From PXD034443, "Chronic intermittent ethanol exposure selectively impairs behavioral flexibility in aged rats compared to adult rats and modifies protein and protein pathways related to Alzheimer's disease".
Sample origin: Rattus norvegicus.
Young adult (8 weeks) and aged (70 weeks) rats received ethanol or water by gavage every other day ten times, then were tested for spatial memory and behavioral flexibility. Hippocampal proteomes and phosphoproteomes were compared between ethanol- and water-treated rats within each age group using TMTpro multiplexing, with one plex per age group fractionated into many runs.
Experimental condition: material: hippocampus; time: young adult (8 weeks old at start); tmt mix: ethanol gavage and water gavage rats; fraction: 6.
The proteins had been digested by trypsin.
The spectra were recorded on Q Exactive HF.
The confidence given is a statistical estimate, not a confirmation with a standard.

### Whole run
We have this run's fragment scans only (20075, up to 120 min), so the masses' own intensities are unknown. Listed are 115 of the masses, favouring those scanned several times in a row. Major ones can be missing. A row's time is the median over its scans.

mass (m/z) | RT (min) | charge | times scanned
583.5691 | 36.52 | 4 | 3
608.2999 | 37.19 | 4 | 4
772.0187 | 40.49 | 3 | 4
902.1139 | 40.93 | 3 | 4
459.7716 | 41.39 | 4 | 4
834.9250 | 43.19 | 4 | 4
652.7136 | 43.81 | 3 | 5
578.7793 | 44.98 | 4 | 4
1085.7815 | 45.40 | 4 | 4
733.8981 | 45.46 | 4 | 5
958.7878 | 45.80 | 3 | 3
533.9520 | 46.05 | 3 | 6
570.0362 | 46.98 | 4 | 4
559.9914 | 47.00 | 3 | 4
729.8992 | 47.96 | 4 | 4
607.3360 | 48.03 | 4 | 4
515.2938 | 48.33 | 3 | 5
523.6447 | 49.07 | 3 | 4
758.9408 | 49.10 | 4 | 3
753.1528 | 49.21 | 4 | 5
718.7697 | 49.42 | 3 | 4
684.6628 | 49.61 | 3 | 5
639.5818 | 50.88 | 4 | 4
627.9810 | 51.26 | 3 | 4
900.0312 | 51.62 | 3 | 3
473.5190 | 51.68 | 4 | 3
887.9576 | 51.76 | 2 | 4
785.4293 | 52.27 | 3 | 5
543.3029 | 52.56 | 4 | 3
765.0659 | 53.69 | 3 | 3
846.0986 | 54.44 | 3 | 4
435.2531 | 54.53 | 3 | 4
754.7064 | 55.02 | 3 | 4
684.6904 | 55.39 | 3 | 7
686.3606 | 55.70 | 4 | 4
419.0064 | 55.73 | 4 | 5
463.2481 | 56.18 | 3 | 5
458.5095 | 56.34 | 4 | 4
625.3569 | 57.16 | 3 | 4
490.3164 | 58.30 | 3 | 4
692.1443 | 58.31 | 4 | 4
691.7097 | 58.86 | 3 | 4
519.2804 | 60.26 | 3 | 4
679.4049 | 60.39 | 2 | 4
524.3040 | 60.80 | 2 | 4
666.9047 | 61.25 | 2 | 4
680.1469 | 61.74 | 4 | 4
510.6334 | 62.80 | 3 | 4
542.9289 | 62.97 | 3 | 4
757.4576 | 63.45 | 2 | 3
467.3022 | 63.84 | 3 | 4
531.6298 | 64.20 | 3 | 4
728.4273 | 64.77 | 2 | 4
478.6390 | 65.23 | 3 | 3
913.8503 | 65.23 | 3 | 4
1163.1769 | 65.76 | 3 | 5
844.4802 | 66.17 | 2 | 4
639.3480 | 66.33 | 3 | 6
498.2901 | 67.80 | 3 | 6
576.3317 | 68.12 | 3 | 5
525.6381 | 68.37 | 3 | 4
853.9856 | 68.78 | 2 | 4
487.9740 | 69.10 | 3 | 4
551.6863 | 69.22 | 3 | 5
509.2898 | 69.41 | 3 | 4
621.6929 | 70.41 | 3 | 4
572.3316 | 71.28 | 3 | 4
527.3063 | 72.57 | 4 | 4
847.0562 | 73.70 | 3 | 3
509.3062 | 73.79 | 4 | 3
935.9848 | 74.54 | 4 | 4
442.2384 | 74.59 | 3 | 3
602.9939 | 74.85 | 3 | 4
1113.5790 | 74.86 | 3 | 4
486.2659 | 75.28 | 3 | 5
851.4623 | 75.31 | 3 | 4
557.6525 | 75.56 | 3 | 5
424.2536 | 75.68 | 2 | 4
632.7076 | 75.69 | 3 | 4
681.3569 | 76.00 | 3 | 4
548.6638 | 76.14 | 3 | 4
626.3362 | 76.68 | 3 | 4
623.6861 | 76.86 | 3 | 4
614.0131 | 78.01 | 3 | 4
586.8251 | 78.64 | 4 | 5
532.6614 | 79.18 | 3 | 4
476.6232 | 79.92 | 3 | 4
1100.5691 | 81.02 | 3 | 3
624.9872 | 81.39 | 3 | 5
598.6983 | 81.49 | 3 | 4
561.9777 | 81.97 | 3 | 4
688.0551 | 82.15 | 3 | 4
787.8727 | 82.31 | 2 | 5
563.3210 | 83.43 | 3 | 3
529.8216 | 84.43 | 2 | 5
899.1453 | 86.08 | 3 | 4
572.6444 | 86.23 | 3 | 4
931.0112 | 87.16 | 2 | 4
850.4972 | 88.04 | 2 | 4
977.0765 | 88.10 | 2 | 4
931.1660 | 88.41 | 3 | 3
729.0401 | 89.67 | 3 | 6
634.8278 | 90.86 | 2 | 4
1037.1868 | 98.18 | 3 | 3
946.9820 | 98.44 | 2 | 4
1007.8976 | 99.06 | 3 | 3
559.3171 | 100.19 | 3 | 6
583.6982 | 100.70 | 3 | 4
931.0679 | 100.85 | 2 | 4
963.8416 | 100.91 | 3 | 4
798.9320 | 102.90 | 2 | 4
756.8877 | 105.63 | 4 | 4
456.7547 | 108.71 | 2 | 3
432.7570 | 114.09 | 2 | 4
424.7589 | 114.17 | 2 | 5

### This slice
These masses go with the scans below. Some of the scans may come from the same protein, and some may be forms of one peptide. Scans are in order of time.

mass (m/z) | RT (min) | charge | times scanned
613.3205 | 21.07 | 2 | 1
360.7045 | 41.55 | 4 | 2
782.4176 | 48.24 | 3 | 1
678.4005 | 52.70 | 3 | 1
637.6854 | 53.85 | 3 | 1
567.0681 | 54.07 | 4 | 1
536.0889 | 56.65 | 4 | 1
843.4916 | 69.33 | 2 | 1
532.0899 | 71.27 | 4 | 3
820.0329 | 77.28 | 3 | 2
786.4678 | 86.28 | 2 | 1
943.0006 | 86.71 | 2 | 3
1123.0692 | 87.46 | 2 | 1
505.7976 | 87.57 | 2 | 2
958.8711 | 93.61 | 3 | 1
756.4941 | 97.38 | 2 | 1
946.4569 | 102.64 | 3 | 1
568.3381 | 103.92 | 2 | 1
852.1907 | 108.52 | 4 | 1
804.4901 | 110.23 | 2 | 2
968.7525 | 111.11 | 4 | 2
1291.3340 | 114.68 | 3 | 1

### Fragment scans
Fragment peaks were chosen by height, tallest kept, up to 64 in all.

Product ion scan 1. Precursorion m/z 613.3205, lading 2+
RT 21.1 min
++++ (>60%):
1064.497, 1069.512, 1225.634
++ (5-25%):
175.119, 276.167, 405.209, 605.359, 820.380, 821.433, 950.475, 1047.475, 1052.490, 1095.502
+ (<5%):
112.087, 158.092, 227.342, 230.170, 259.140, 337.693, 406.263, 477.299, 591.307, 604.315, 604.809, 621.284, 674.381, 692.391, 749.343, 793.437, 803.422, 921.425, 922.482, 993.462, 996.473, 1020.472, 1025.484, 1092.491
Ion assignments: 175.119: y1 +R; 276.167: y2 +T; 405.209: y3 +E; 621.284: y5 +SE; 749.343: y6 +Q; 820.380: y7 +A; 406.263: b1 +(tmtpro)-T; 477.299: b2 +A; 605.359: b3 +Q; 692.391: b4 +S; 821.433: b5 +E; 950.475: b6 +E; 158.092: y1-17; 259.140: y2-17; 674.381: b4-18; 803.422: b5-18; 793.437: a5; 922.482: a6; 604.315: p-18^2; 604.809: p-17^2; 1225.634: p; 112.087: imm R-17
Rank 1: (tmtpro)-TAQSEETR
How sure: 0.99

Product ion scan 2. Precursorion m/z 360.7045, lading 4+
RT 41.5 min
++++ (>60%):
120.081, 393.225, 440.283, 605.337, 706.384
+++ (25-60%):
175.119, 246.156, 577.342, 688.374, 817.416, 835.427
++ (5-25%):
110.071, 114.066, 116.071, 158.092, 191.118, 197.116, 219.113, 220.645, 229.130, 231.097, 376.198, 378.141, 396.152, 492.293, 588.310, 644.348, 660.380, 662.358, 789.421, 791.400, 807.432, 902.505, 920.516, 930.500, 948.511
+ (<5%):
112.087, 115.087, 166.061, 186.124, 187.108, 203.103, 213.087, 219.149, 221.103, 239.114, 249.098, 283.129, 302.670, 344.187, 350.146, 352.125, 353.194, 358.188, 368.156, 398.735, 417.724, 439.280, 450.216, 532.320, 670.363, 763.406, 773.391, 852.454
Ion assignments: 175.119: y1 +R; 246.156: y2 +A; 393.225: y3 +F; 197.116: y3^2; 492.293: y4 +V; 605.337: b2 +(tmtpro)-YH; 706.384: b3 +T; 835.427: b4 +E; 948.511: b5 +I; 158.092: y1-17; 229.130: y2-17; 376.198: y3-17; 688.374: b3-18; 817.416: b4-18; 930.500: b5-18; 440.283: a1; 577.342: a2; 807.432: a4; 920.516: a5; 191.118: internal FA-28; 203.103: internal TE-28; 213.087: internal TE-18; 219.113: internal FA; 221.103: internal HT-18; 231.097: internal TE; 239.114: internal HT; 350.146: internal HTE-18; 368.156: internal HTE; 110.071: imm H; 112.087: imm R-17; 120.081: imm F
Rank 1: (tmtpro)-YHTEIVFAR
How sure: 0.99

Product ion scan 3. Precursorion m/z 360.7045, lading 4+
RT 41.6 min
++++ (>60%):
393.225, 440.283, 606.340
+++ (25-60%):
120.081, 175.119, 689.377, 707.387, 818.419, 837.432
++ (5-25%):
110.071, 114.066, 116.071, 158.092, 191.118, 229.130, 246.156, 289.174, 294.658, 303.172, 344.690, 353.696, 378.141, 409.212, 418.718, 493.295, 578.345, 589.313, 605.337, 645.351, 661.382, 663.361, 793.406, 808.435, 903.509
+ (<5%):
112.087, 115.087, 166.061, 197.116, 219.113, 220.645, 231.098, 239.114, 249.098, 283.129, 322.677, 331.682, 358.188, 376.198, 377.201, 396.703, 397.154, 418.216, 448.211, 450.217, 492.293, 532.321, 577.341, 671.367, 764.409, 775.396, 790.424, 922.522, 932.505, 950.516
The same precursor as scan 2 and at about the same time. Recurring here: scan 2's b2, y1, y2, y3, y3^2 and y4.
Ion assignments: 175.119: y1 +R; 246.156: y2 +A; 393.225: y3 +F; 197.116: y3^2; 492.293: y4 +V; 605.337: b2 +(tmtpro)-YH; 303.172: b2^2; 353.696: b3^2 +T; 418.216: b4^2 +E; 158.092: y1-17; 229.130: y2-17; 376.198: y3-17; 344.690: b3-18^2; 409.212: b4-18^2; 440.283: a1; 577.341: a2; 191.118: internal FA-28; 219.113: internal FA; 231.098: internal TE; 239.114: internal HT; 110.071: imm H; 112.087: imm R-17; 120.081: imm F
Rank 1: (tmtpro)-YHTEIVFAR
How sure: 0.99

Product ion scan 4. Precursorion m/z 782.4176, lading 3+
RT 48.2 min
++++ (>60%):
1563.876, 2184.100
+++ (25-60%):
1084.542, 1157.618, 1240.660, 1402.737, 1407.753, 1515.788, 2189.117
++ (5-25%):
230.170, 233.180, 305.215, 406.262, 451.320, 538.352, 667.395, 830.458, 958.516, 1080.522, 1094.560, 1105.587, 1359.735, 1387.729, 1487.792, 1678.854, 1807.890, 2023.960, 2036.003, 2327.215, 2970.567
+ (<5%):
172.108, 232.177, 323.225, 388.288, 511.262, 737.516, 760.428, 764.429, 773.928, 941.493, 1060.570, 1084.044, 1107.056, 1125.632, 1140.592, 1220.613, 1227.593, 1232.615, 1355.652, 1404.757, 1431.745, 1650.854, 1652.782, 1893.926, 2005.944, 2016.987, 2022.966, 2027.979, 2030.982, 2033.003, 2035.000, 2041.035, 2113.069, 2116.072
Ion assignments: 451.320: y1 +K(tmtpro); 538.352: y2 +S; 667.395: y3 +E; 830.458: y4 +Y; 958.516: y5 +Q; 1105.587: y6 +F; 1220.613: y7 +D; 737.516: b1 +(tmtpro)-K(tmtpro); 1125.632: b4 +NC(cam)N; 1240.660: b5 +D; 1387.729: b6 +F; 1515.788: b7 +Q; 1678.854: b8 +Y; 1807.890: b9 +E; 941.493: y5-17; 1359.735: a6; 1487.792: a7; 1650.854: a8; 305.215: whole tag
Rank 1: (tmtpro)-K(tmtpro)NC(cam)NDFQYESK(tmtpro)
How sure: 0.99

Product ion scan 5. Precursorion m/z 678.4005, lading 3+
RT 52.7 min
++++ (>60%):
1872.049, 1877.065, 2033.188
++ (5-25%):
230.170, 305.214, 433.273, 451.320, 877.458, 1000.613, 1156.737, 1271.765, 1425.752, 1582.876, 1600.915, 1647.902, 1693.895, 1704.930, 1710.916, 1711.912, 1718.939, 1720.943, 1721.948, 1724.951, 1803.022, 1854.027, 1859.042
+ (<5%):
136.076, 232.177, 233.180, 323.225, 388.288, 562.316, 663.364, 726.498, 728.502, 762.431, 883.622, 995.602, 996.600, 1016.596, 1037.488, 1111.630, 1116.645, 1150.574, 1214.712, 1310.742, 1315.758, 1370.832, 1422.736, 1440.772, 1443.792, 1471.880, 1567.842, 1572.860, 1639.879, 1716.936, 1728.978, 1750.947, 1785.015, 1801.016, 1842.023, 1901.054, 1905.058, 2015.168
Ion assignments: 451.320: y1 +K(tmtpro); 883.622: y2 +K(tmtpro); 1156.737: y4 +C(cam)L; 1271.765: y5 +D; 1370.832: y6 +V; 1471.880: y7 +T; 1600.915: y8 +E; 433.273: b1 +(tmtpro)-Q; 562.316: b2 +E; 663.364: b3 +T; 762.431: b4 +V; 877.458: b5 +D; 1037.488: b6 +C(cam); 1150.574: b7 +L; 1582.876: b8 +K(tmtpro); 2033.188: p; 305.214: whole tag
Rank 1: (tmtpro)-QETVDC(cam)LK(tmtpro)K(tmtpro)
How sure: 0.99

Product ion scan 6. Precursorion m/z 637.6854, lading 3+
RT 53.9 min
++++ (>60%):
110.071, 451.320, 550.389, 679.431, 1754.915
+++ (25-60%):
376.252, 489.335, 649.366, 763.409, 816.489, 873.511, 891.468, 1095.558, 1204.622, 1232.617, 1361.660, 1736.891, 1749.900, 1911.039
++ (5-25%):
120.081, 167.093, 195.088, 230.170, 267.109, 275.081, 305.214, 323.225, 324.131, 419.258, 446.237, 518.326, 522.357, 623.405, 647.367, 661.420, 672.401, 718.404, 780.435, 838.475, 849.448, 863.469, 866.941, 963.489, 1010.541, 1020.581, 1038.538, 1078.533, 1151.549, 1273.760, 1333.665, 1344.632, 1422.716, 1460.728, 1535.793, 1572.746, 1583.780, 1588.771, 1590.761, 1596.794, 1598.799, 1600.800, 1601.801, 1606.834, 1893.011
Ion assignments: 451.320: y1 +K(tmtpro); 550.389: y2 +V; 679.431: y3 +E; 816.489: y4 +H; 873.511: y5 +G; 1020.581: y6 +F; 1422.716: y9 +C(cam)NQ; 1535.793: y10 +L; 376.252: b1 +(tmtpro)-A; 489.335: b2 +L; 649.366: b3 +C(cam); 763.409: b4 +N; 891.468: b5 +Q; 1038.538: b6 +F; 1095.558: b7 +G; 1232.617: b8 +H; 1361.660: b9 +E; 1460.728: b10 +V; 661.420: y3-18; 1078.533: b7-17; 1344.632: b9-17; 863.469: a5; 1010.541: a6; 1204.622: a8; 1333.665: a9; 1911.039: p; 167.093: internal GH-28; 195.088: internal GH; 267.109: internal HE; 275.081: internal C(cam)N; 324.131: internal GHE; 110.071: imm H; 120.081: imm F; 305.214: whole tag
Rank 1: (tmtpro)-ALC(cam)NQFGHEVK(tmtpro)
How sure: 0.99

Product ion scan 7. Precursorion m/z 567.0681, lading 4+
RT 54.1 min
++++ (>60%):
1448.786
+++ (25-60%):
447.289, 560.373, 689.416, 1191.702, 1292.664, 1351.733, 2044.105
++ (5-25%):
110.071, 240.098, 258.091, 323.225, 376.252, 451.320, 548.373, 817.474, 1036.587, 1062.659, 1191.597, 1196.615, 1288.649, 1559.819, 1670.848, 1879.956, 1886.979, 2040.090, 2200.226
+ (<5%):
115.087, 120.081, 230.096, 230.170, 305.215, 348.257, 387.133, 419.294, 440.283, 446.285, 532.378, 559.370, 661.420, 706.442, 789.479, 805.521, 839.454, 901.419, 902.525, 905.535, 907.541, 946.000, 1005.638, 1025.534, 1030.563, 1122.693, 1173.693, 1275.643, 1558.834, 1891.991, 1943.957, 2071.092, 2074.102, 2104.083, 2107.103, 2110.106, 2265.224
Ion assignments: 451.320: y1 +K(tmtpro); 548.373: y2 +P; 805.521: y4 +TR; 1005.638: y6 +SL; 1062.659: y7 +G; 1191.702: y8 +E; 1351.733: y9 +C(cam); 1448.786: y10 +P; 376.252: b1 +(tmtpro)-A; 447.289: b2 +A; 560.373: b3 +L; 689.416: b4 +E; 817.474: b5 +Q; 1173.693: y8-18; 1558.834: y11-18; 1559.819: y11-17; 348.257: a1; 419.294: a2; 532.378: a3; 661.420: a4; 789.479: a5; 230.096: internal PC(cam)-28; 258.091: internal PC(cam); 387.133: internal PC(cam)E; 305.215: whole tag
Rank 1: (tmtpro)-AALEQPC(cam)EGSLTRPK(tmtpro)
How sure: 0.99

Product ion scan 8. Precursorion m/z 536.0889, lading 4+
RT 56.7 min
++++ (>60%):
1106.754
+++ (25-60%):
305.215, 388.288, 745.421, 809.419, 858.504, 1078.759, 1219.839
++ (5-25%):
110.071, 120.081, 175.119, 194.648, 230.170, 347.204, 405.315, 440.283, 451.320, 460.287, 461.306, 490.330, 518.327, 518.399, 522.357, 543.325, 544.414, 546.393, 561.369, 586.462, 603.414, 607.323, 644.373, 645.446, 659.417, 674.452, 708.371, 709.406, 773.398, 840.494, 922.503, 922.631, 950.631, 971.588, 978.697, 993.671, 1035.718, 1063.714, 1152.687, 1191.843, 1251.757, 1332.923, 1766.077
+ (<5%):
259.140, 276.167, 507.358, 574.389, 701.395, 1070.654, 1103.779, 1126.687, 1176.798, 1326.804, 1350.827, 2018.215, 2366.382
Ion assignments: 175.119: y1 +R; 276.167: y2 +T; 347.204: y3 +A; 460.287: y4 +L; 607.323: y5 +M(ox); 708.371: y6 +T; 809.419: y7 +T; 922.503: y8 +L; 546.393: b2 +K(tmtpro)L; 978.697: b3 +K(tmtpro); 1035.718: b4 +G; 1106.754: b5 +A; 1219.839: b6 +I; 1332.923: b7 +L; 259.140: y2-17; 543.325: y5-64; 644.373: y6-64; 745.421: y7-64; 858.504: y8-64; 971.588: y9-64; 405.315: a1; 518.399: a2; 1078.759: a5; 1191.843: a6; 561.369: internal K(tmtpro)GA; 603.414: internal LK(tmtpro)G; 674.452: internal LK(tmtpro)GA; 305.215: whole tag
Rank 1: K(tmtpro)LK(tmtpro)GAILTTM(ox)LATR
How sure: 0.99

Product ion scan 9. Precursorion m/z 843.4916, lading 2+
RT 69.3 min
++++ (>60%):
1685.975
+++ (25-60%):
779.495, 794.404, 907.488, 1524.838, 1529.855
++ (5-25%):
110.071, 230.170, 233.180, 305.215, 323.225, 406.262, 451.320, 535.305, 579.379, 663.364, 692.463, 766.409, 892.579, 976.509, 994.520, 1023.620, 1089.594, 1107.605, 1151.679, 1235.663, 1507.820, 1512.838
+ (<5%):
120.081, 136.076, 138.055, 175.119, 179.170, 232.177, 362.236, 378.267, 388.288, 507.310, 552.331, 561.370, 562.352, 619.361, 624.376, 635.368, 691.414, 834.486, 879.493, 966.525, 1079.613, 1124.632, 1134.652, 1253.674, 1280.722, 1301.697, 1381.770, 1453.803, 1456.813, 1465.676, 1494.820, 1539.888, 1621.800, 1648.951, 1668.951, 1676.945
Ion assignments: 451.320: y1 +K(tmtpro); 579.379: y2 +Q; 692.463: y3 +I; 779.495: y4 +S; 892.579: y5 +I; 1023.620: y6 +M; 1151.679: y7 +Q; 1280.722: y8 +E; 406.262: b1 +(tmtpro)-T; 535.305: b2 +E; 663.364: b3 +Q; 794.404: b4 +M; 907.488: b5 +I; 994.520: b6 +S; 1107.605: b7 +I; 1235.663: b8 +Q; 561.370: y2-18; 562.352: y2-17; 1134.652: y7-17; 976.509: b6-18; 1089.594: b7-18; 378.267: a1; 507.310: a2; 635.368: a3; 766.409: a4; 879.493: a5; 966.525: a6; 1079.613: a7; 834.486: p-18^2; 1685.975: p; 305.215: whole tag
Rank 1: (tmtpro)-TEQMISIQK(tmtpro)
How sure: 0.99

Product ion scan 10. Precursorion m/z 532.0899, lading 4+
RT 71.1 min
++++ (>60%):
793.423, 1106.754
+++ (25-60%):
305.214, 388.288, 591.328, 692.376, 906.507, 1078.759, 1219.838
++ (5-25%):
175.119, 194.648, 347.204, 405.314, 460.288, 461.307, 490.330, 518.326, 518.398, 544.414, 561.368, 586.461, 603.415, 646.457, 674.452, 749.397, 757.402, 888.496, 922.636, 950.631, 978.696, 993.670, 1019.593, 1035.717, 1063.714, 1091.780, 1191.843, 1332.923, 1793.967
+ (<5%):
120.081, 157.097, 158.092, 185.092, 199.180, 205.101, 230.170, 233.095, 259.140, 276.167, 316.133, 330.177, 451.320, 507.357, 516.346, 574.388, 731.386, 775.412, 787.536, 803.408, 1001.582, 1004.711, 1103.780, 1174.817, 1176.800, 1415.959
Against scan 8, the neutral mass is about 16.00 Da lighter. The peaks in common include that scan's b4, b5, b6, b7, y1, y2, y3 and y4. Shifted by that mass: that scan's y5 to 591.328, y6 to 692.376, y7 to 793.423, y8 to 906.507.
Ion assignments: 175.119: y1 +R; 276.167: y2 +T; 347.204: y3 +A; 460.288: y4 +L; 591.328: y5 +M; 692.376: y6 +T; 793.423: y7 +T; 906.507: y8 +L; 1019.593: y9 +I; 978.696: b3 +K(tmtpro)LK(tmtpro); 1035.717: b4 +G; 1106.754: b5 +A; 1219.838: b6 +I; 1332.923: b7 +L; 158.092: y1-17; 259.140: y2-17; 330.177: y3-17; 775.412: y7-18; 888.496: y8-18; 1001.582: y9-18; 1415.959: b8-18; 405.314: a1; 518.398: a2; 1078.759: a5; 1191.843: a6; 205.101: internal TM-28; 233.095: internal TM; 490.330: internal K(tmtpro)G; 561.368: internal K(tmtpro)GA; 603.415: internal LK(tmtpro)G; 674.452: internal LK(tmtpro)GA; 305.214: whole tag
Rank 1: K(tmtpro)LK(tmtpro)GAILTTMLATR
How sure: 0.95
Close rivals: (tmtpro)-KLK(tmtpro)GAILTTMLATR - 0.05
Positional isomers that this scan does not fully resolve.

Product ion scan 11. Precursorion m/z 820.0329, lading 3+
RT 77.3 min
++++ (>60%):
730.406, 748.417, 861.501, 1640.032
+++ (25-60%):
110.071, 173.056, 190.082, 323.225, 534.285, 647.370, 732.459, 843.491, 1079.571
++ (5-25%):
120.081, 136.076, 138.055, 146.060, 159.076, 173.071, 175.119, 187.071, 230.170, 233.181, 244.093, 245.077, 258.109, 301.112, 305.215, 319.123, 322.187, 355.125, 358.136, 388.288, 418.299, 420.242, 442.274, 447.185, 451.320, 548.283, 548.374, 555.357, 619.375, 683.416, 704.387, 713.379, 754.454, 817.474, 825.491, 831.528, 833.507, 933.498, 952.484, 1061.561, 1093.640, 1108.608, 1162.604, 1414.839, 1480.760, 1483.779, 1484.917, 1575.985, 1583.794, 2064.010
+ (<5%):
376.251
Ion assignments: 190.082: y2 +GN; 319.123: y3 +E; 447.185: y5 +AG; 420.242: b1 +(tmtpro)-D; 534.285: b2 +N; 647.370: b3 +L; 748.417: b4 +T; 861.501: b5 +L; 1079.571: b6 +W(diox); 173.056: y2-17; 301.112: y3-18; 358.136: y4-18; 730.406: b4-18; 843.491: b5-18; 1061.561: b6-18; 1162.604: b7-18; 619.375: a3; 833.507: a5; 159.076: internal GE-28; 187.071: internal GE; 244.093: internal DQ; 245.077: internal DE; 258.109: internal EAG; 305.215: whole tag
Rank 1: (tmtpro)-DNLTLW(diox)TSDQQDEEAGEGN
How sure: 0.90

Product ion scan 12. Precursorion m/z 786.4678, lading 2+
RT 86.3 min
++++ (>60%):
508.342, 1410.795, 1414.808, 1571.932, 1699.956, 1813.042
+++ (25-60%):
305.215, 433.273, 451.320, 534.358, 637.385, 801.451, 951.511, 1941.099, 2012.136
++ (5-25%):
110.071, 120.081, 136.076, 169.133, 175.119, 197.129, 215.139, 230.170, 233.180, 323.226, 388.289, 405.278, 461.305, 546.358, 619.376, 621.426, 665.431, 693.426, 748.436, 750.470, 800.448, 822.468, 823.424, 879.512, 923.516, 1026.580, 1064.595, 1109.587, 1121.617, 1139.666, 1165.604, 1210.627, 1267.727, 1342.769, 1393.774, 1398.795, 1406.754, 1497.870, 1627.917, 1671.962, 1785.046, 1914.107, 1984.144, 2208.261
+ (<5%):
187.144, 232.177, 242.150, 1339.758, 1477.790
Ion assignments: 451.320: y1 +K(tmtpro); 508.342: y2 +G; 621.426: y3 +L; 750.470: y4 +E; 879.512: y5 +E; 1026.580: y6 +F; 1139.666: y7 +L; 433.273: b1 +(tmtpro)-Q; 546.358: b2 +L; 693.426: b3 +F; 822.468: b4 +E; 951.511: b5 +E; 1064.595: b6 +L; 1121.617: b7 +G; 405.278: a1; 665.431: a3; 923.516: a5; 1571.932: p; 120.081: imm F; 305.215: whole tag
Rank 1: (tmtpro)-QLFEELGK(tmtpro)
How sure: 0.99

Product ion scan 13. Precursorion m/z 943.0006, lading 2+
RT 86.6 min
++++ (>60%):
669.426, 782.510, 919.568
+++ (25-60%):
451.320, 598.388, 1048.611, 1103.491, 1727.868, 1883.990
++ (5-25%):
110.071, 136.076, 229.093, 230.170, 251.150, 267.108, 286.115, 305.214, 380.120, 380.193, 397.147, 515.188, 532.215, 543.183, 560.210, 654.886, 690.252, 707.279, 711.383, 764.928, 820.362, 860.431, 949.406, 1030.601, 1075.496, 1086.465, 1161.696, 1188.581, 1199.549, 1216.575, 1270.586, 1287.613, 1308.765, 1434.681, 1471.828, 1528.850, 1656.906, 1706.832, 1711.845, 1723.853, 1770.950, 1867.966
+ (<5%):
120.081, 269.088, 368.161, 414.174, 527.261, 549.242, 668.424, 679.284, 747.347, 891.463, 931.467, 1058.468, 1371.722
Ion assignments: 451.320: y1 +K(tmtpro); 598.388: y2 +F; 669.426: y3 +A; 782.510: y4 +L; 919.568: y5 +H; 1048.611: y6 +E; 1161.696: y7 +L; 1308.765: y8 +F; 654.886: y8^2; 1471.828: y9 +Y; 1528.850: y10 +G; 764.928: y10^2; 1656.906: y12 +GA; 1770.950: y13 +N; 229.093: b2 +NN; 286.115: b3 +G; 414.174: b5 +AG; 1103.491: b10; 1216.575: b11 +L; 1287.613: b12 +A; 1434.681: b13 +F; 1030.601: y6-18; 269.088: b3-17; 397.147: b5-17; 560.210: b6-17; 707.279: b7-17; 820.362: b8-17; 949.406: b9-17; 1086.465: b10-17; 1199.549: b11-17; 1270.586: b12-17; 1075.496: a10; 1188.581: a11; 251.150: internal HL; 267.108: internal EH; 368.161: internal GYF; 380.193: internal LEH; 527.261: internal FLEH; 110.071: imm H; 120.081: imm F; 136.076: imm Y; 305.214: whole tag
Rank 1: NNGAGYFLEHLAFK(tmtpro)
How sure: 0.99

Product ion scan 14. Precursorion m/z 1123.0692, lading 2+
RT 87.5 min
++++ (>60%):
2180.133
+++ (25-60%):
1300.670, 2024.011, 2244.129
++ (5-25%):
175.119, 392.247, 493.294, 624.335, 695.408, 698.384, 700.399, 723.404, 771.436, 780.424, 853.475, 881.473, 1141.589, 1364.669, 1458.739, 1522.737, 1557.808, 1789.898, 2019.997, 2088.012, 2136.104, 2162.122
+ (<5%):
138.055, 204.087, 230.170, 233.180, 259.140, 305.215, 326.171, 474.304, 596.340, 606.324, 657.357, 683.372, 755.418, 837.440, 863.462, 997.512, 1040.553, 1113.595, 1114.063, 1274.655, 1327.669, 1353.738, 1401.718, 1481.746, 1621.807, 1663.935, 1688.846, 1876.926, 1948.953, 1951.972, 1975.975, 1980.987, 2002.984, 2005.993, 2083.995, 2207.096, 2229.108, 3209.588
Ion assignments: 175.119: y1 +R; 474.304: y4 +VVT; 700.399: y6 +PE; 771.436: y7 +A; 1364.669: y11; 1522.737: y13 +GT; 1621.807: y14 +V; 392.247: b1 +(tmtpro)-S; 493.294: b2 +T; 624.335: b3 +M; 723.404: b4 +V; 780.424: b5 +G; 881.473: b6 +T; 1141.589: b8 +PY; 1327.669: b9 +W; 259.140: y2-17; 683.372: y6-17; 1040.553: y9-64; 1300.670: y11-64; 1401.718: y12-64; 1458.739: y13-64; 1557.808: y14-64; 1688.846: y15-64; 1789.898: y16-64; 606.324: b3-18; 863.462: b6-18; 1481.746: b11-64; 1951.972: b15-18; 596.340: a3; 695.408: a4; 853.475: a6; 1113.595: a8; 1114.063: p-18^2; 326.171: internal PEV; 305.215: whole tag
Rank 1: (tmtpro)-STMVGTPYWM(ox)APEVVTR
How sure: 0.99

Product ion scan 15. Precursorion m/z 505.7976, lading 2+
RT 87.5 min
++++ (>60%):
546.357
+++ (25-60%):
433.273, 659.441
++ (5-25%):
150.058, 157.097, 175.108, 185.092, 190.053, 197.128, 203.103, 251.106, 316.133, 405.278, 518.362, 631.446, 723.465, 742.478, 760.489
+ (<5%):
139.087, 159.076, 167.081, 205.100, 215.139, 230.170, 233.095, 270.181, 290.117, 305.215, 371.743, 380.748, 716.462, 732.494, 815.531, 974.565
Ion assignments: 150.058: y1 +M; 251.106: y2 +T; 433.273: b2 +(tmtpro)-GA; 546.357: b3 +I; 659.441: b4 +L; 760.489: b5 +T; 233.095: y2-18; 742.478: b5-18; 405.278: a2; 518.362: a3; 631.446: a4; 732.494: a5; 175.108: internal TT-28; 185.092: internal TT-18; 197.128: internal LT-18; 203.103: internal TT; 215.139: internal LT; 305.215: whole tag
Rank 1: (tmtpro)-GAILTTM
How sure: 0.98

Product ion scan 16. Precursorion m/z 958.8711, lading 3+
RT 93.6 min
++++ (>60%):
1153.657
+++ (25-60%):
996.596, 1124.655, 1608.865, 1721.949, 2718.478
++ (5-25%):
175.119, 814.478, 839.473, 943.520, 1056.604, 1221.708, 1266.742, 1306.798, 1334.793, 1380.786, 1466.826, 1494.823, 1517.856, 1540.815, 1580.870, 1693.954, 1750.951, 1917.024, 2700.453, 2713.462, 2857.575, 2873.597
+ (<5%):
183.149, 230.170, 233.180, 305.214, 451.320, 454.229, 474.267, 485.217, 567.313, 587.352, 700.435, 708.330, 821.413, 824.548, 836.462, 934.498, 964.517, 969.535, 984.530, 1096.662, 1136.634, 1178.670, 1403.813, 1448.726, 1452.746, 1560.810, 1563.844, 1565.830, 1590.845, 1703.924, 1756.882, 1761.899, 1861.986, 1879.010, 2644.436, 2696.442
Ion assignments: 175.119: y1 +R; 474.267: y4 +AVE; 587.352: y5 +L; 700.435: y6 +I; 814.478: y7 +N; 943.520: y8 +E; 1056.604: y9 +I; 1153.657: y10 +P; 1266.742: y11 +I; 1380.786: y12 +N; 1540.815: y13 +C(cam); 1750.951: y15 +PL; 1879.010: y16 +Q; 824.548: b2 +(tmtpro)-SK(tmtpro); 996.596: b4 +GD; 1124.655: b5 +Q; 1221.708: b6 +P; 1334.793: b7 +L; 1494.823: b8 +C(cam); 1608.865: b9 +N; 1721.949: b10 +I; 1136.634: y10-17; 1861.986: y16-17; 1590.845: b9-18; 1703.924: b10-18; 1096.662: a5; 1306.798: a7; 1466.826: a8; 1580.870: a9; 1693.954: a10; 454.229: internal DQPL; 485.217: internal PLC(cam)N; 567.313: internal PIENI; 305.214: whole tag
Rank 1: (tmtpro)-SK(tmtpro)GDQPLC(cam)NIPIENILAVER
How sure: 0.99

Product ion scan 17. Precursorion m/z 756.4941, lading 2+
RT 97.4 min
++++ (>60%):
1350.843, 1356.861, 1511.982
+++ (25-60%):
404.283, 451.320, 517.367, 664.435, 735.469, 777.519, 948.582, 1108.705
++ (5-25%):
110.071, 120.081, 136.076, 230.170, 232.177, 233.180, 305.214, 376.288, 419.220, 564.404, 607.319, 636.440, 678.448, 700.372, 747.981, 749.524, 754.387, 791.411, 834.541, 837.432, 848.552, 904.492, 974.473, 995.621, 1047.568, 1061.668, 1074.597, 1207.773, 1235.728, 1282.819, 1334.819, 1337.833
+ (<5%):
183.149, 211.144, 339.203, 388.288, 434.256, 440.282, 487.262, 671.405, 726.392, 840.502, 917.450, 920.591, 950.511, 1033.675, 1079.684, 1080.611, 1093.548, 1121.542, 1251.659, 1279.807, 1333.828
Ion assignments: 451.320: y1 +K(tmtpro); 564.404: y2 +L; 678.448: y3 +N; 735.469: y4 +G; 848.552: y5 +L; 995.621: y6 +F; 1108.705: y7 +L; 404.283: b1 +(tmtpro)-V; 517.367: b2 +L; 664.435: b3 +F; 777.519: b4 +L; 834.541: b5 +G; 948.582: b6 +N; 1061.668: b7 +L; 376.288: a1; 636.440: a3; 749.524: a4; 920.591: a6; 1033.675: a7; 747.981: p-17^2; 1511.982: p; 120.081: imm F; 305.214: whole tag
Rank 1: (tmtpro)-VLFLGNLK(tmtpro)
How sure: 0.99

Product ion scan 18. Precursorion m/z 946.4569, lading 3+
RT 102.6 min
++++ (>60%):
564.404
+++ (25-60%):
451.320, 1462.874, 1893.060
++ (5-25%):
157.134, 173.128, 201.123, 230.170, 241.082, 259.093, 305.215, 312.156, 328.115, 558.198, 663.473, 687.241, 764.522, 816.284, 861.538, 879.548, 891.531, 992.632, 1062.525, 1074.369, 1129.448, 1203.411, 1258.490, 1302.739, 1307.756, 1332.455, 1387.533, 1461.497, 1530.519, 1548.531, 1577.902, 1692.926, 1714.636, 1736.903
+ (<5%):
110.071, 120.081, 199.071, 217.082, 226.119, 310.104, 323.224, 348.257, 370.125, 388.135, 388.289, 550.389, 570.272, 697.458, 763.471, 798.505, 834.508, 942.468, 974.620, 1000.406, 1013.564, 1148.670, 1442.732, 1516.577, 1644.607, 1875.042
Ion assignments: 451.320: y1 +K(tmtpro); 564.404: y2 +L; 663.473: y3 +V; 764.522: y4 +T; 879.548: y5 +D; 992.632: y6 +L; 570.272: b6; 1000.406: b10; 1129.448: b11 +E; 1258.490: b12 +E; 1387.533: b13 +E; 1516.577: b14 +E; 861.538: y5-18; 974.620: y6-18; 1714.636: b16-18; 157.134: a2; 226.119: internal PAG; 370.125: internal EEE-18; 388.135: internal EEE; 558.198: internal PAGC(cam)GD; 305.215: whole tag
Rank 1: AIPAGC(cam)GDEEEEEEESILDTVLK(tmtpro)
How sure: 0.99

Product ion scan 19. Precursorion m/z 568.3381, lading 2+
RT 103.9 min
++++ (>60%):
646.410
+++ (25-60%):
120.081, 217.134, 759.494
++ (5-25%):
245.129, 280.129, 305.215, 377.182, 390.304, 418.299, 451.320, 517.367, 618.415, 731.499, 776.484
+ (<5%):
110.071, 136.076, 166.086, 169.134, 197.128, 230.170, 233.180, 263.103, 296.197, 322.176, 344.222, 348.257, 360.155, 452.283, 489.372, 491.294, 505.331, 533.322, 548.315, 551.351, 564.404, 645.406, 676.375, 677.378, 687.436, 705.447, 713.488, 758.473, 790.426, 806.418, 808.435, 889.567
Ion assignments: 280.129: y2 +FN; 377.182: y3 +P; 418.299: b1 +(tmtpro)-I; 517.367: b2 +V; 646.410: b3 +E; 759.494: b4 +I; 263.103: y2-17; 360.155: y3-17; 390.304: a1; 489.372: a2; 618.415: a3; 731.499: a4; 217.134: internal PF-28; 245.129: internal PF; 120.081: imm F; 305.215: whole tag
Rank 1: (tmtpro)-IVEIPFN
How sure: 0.95

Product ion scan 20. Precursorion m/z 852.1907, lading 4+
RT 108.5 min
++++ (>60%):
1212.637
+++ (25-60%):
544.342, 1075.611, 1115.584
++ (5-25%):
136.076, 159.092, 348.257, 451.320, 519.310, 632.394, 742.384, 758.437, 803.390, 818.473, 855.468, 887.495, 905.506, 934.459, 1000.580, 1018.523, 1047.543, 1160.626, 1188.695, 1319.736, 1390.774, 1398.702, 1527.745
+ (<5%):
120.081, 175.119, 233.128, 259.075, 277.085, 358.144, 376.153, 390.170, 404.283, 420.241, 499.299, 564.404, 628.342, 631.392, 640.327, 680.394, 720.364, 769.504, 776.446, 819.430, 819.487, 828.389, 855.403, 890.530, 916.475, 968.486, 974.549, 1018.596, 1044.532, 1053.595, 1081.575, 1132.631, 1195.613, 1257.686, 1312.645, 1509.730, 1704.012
Ion assignments: 175.119: y1 +R; 499.299: y4 +NPL; 628.342: y5 +E; 742.384: y6 +N; 855.468: y7 +L; 1018.523: y8 +Y; 1115.584: y9 +P; 1212.637: y10 +P; 1398.702: y12 +GE; 1527.745: y13 +E; 404.283: b1 +(tmtpro)-V; 519.310: b2 +D; 632.394: b3 +I; 818.473: b4 +W; 905.506: b5 +S; 1018.596: b6 +L; 1075.611: b7 +G; 1188.695: b8 +I; 1319.736: b9 +M; 1390.774: b10 +A; 1195.613: y10-17; 1509.730: y13-18; 887.495: b5-18; 1000.580: b6-18; 259.075: internal EM(ox)-18; 277.085: internal EM(ox); 358.144: internal EM(ox)V-18; 376.153: internal EM(ox)V; 390.170: internal IEM(ox); 136.076: imm Y; 159.092: imm W
Rank 1: (tmtpro)-VDIWSLGIMAIEM(ox)VEGEPPYLNENPLR
How sure: 0.99

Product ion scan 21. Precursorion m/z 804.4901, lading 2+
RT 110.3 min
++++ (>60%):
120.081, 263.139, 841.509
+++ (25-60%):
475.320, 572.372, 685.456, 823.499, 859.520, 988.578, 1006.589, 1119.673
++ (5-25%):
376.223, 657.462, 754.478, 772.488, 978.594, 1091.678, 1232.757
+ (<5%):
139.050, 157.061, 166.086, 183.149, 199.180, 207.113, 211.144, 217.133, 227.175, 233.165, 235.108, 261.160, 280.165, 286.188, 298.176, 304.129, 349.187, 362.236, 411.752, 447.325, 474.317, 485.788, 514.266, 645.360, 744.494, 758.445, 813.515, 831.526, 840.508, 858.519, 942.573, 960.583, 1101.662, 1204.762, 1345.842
Ion assignments: 166.086: y1 +F; 263.139: y2 +P; 376.223: y3 +L; 362.236: b1 +(tmtpro)-G; 475.320: b2 +L; 572.372: b3 +P; 685.456: b4 +L; 772.488: b5 +S; 859.520: b6 +S; 1006.589: b7 +F; 1119.673: b8 +L; 1232.757: b9 +I; 1345.842: b10 +L; 754.478: b5-18; 841.509: b6-18; 988.578: b7-18; 1101.662: b8-18; 447.325: a2; 657.462: a4; 744.494: a5; 831.526: a6; 978.594: a7; 1091.678: a8; 1204.762: a9; 183.149: internal LP-28; 199.180: internal LI-28; 207.113: internal SF-28; 211.144: internal LP; 227.175: internal LI; 233.165: internal FL-28; 235.108: internal SF; 261.160: internal FL; 280.165: internal PLS-18; 298.176: internal PLS; 645.360: internal PLSSFL; 120.081: imm F
Rank 1: (tmtpro)-GLPLSSFLILPF
How sure: 0.99

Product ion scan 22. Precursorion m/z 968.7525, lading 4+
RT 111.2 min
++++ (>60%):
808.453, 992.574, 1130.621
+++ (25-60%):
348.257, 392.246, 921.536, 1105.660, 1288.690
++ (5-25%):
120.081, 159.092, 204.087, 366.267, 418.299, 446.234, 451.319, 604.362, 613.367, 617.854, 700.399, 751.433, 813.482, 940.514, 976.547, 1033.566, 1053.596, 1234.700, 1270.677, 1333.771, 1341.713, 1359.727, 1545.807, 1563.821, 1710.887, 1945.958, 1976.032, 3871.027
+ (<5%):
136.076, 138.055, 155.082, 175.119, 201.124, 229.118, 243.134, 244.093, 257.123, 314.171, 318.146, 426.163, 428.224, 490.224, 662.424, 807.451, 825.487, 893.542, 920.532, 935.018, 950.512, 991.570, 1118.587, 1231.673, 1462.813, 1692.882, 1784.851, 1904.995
Ion assignments: 175.119: y1 +R; 613.367: y5; 700.399: y6 +S; 813.482: y7 +L; 976.547: y8 +Y; 1033.566: y9 +G; 1130.621: y10 +P; 1231.673: y11 +T; 1288.690: y12 +G; 1359.727: y13 +A; 1563.821: y15 +GF; 1710.887: y16 +F; 418.299: b1 +(tmtpro)-L; 604.362: b3 +AD; 751.433: b4 +F; 808.453: b5 +G; 921.536: b6 +L; 992.574: b7 +A; 1105.660: b8 +I; 1234.700: b9 +E; 1333.771: b10 +V; 1462.813: b11 +E; 1904.995: b15; 1976.032: b16 +A; 1270.677: y12-18; 1341.713: y13-18; 1545.807: y15-18; 1692.882: y16-18; 893.542: a6; 155.082: internal PG; 201.124: internal LS; 229.118: internal EV; 243.134: internal IE; 257.123: internal QQ; 314.171: internal AIE; 318.146: internal PGY; 120.081: imm F; 136.076: imm Y; 159.092: imm W
Rank 1: (tmtpro)-LADFGLAIEVEGEQQAWFGFAGTPGYLSPEVLR
How sure: 0.99

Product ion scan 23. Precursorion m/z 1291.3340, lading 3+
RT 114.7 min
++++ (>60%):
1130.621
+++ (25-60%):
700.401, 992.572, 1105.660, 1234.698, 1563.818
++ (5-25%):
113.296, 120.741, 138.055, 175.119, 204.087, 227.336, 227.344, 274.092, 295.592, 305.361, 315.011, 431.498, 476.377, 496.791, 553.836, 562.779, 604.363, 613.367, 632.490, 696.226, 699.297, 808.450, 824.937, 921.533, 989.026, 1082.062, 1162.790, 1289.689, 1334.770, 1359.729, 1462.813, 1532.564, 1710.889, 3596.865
Same neutral mass as scan 22, in a different charge state, but 3 min later. The peaks in common include scan 22's b11, y1, y5, y6, y10, y13, y15 and y16.
Ion assignments: 175.119: y1 +R; 613.367: y5; 700.401: y6 +S; 1130.621: y10; 1359.729: y13 +AGT; 1563.818: y15 +GF; 1710.889: y16 +F; 604.363: b3 +(tmtpro)-LAD; 808.450: b5 +FG; 921.533: b6 +L; 992.572: b7 +A; 1105.660: b8 +I; 1234.698: b9 +E; 1462.813: b11 +VE
Rank 1: (tmtpro)-LADFGLAIEVEGEQQAWFGFAGTPGYLSPEVLR
How sure: 0.90

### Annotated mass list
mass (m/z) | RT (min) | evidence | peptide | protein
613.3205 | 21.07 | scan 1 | (tmtpro)-TAQSEETR | Camk2a
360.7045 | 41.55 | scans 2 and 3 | (tmtpro)-YHTEIVFAR | Atp1a1
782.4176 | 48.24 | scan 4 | (tmtpro)-K(tmtpro)NC(cam)NDFQYESK(tmtpro) | Ywhah
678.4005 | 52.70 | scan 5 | (tmtpro)-QETVDC(cam)LK(tmtpro)K(tmtpro) | Camk2a (or a close relative)
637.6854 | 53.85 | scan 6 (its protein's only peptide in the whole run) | (tmtpro)-ALC(cam)NQFGHEVK(tmtpro) | Xrn2 (rests on one peptide)
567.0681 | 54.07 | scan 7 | (tmtpro)-AALEQPC(cam)EGSLTRPK(tmtpro) | Cplx2
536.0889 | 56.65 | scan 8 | K(tmtpro)LK(tmtpro)GAILTTM(ox)LATR | Camk2a (or a close relative)
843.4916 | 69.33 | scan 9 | (tmtpro)-TEQMISIQK(tmtpro) | Ngef
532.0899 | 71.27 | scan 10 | K(tmtpro)LK(tmtpro)GAILTTMLATR (site uncertain) | Camk2a (or a close relative)
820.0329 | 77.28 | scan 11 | (tmtpro)-DNLTLW(diox)TSDQQDEEAGEGN | Ywhah
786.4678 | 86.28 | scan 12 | (tmtpro)-QLFEELGK(tmtpro) | Camk2a (or a close relative)
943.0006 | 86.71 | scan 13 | NNGAGYFLEHLAFK(tmtpro) | Uqcrc1
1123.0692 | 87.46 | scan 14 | (tmtpro)-STMVGTPYWM(ox)APEVVTR | Pak3 (or a close relative)
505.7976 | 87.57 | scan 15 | (tmtpro)-GAILTTM | Camk2a (or a close relative)
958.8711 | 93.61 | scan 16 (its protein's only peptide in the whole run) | (tmtpro)-SK(tmtpro)GDQPLC(cam)NIPIENILAVER | Rasa3 (rests on one peptide)
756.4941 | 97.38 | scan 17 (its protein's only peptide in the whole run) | (tmtpro)-VLFLGNLK(tmtpro) | Coro2a (rests on one peptide)
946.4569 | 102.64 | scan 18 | AIPAGC(cam)GDEEEEEEESILDTVLK(tmtpro) | Cplx2
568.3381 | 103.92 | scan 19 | (tmtpro)-IVEIPFN | Atp1a1
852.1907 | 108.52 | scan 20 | (tmtpro)-VDIWSLGIMAIEM(ox)VEGEPPYLNENPLR | Pak3 (or a close relative)
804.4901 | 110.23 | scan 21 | (tmtpro)-GLPLSSFLILPF | Ngef
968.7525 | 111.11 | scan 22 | (tmtpro)-LADFGLAIEVEGEQQAWFGFAGTPGYLSPEVLR | Camk2a
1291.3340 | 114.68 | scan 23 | (tmtpro)-LADFGLAIEVEGEQQAWFGFAGTPGYLSPEVLR | Camk2a

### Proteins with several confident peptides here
- Scans 1, 5, 8, 10, 12, 15, 22 and 23: 6 peptides of Calcium/calmodulin-dependent protein kinase type II subunit alpha (Camk2a, P11275). These scans cover residues 14-21, 154-186, 284-292, 298-311 and 446-453 of its 478 residues. 4 of the peptides could also come from a close relative.
- Scans 2, 3 and 19: 2 peptides of Sodium/potassium-transporting ATPase subunit alpha-1 (Atp1a1, P06685). These scans cover residues 477-483 and 684-692 of its 1023 residues.
- Scans 4 and 11: 2 peptides of 14-3-3 protein eta (Ywhah, P68511). These scans cover residues 110-120 and 228-246 of its 246 residues.
- Scans 7 and 18: 2 peptides of Complexin-2 (Cplx2, P84087). These scans cover residues 84-98 and 100-122 of its 134 residues.
- Scans 9 and 21: 2 peptides of Ephexin-1 (Ngef, Q5BKC9). These scans cover residues 393-404 and 455-463 of its 701 residues.
- Scans 14 and 20: 2 peptides of Serine/threonine-protein kinase PAK 3 (Pak3, Q62829). These scans cover residues 420-436 and 443-469 of its 544 residues. Each could also come from a close relative.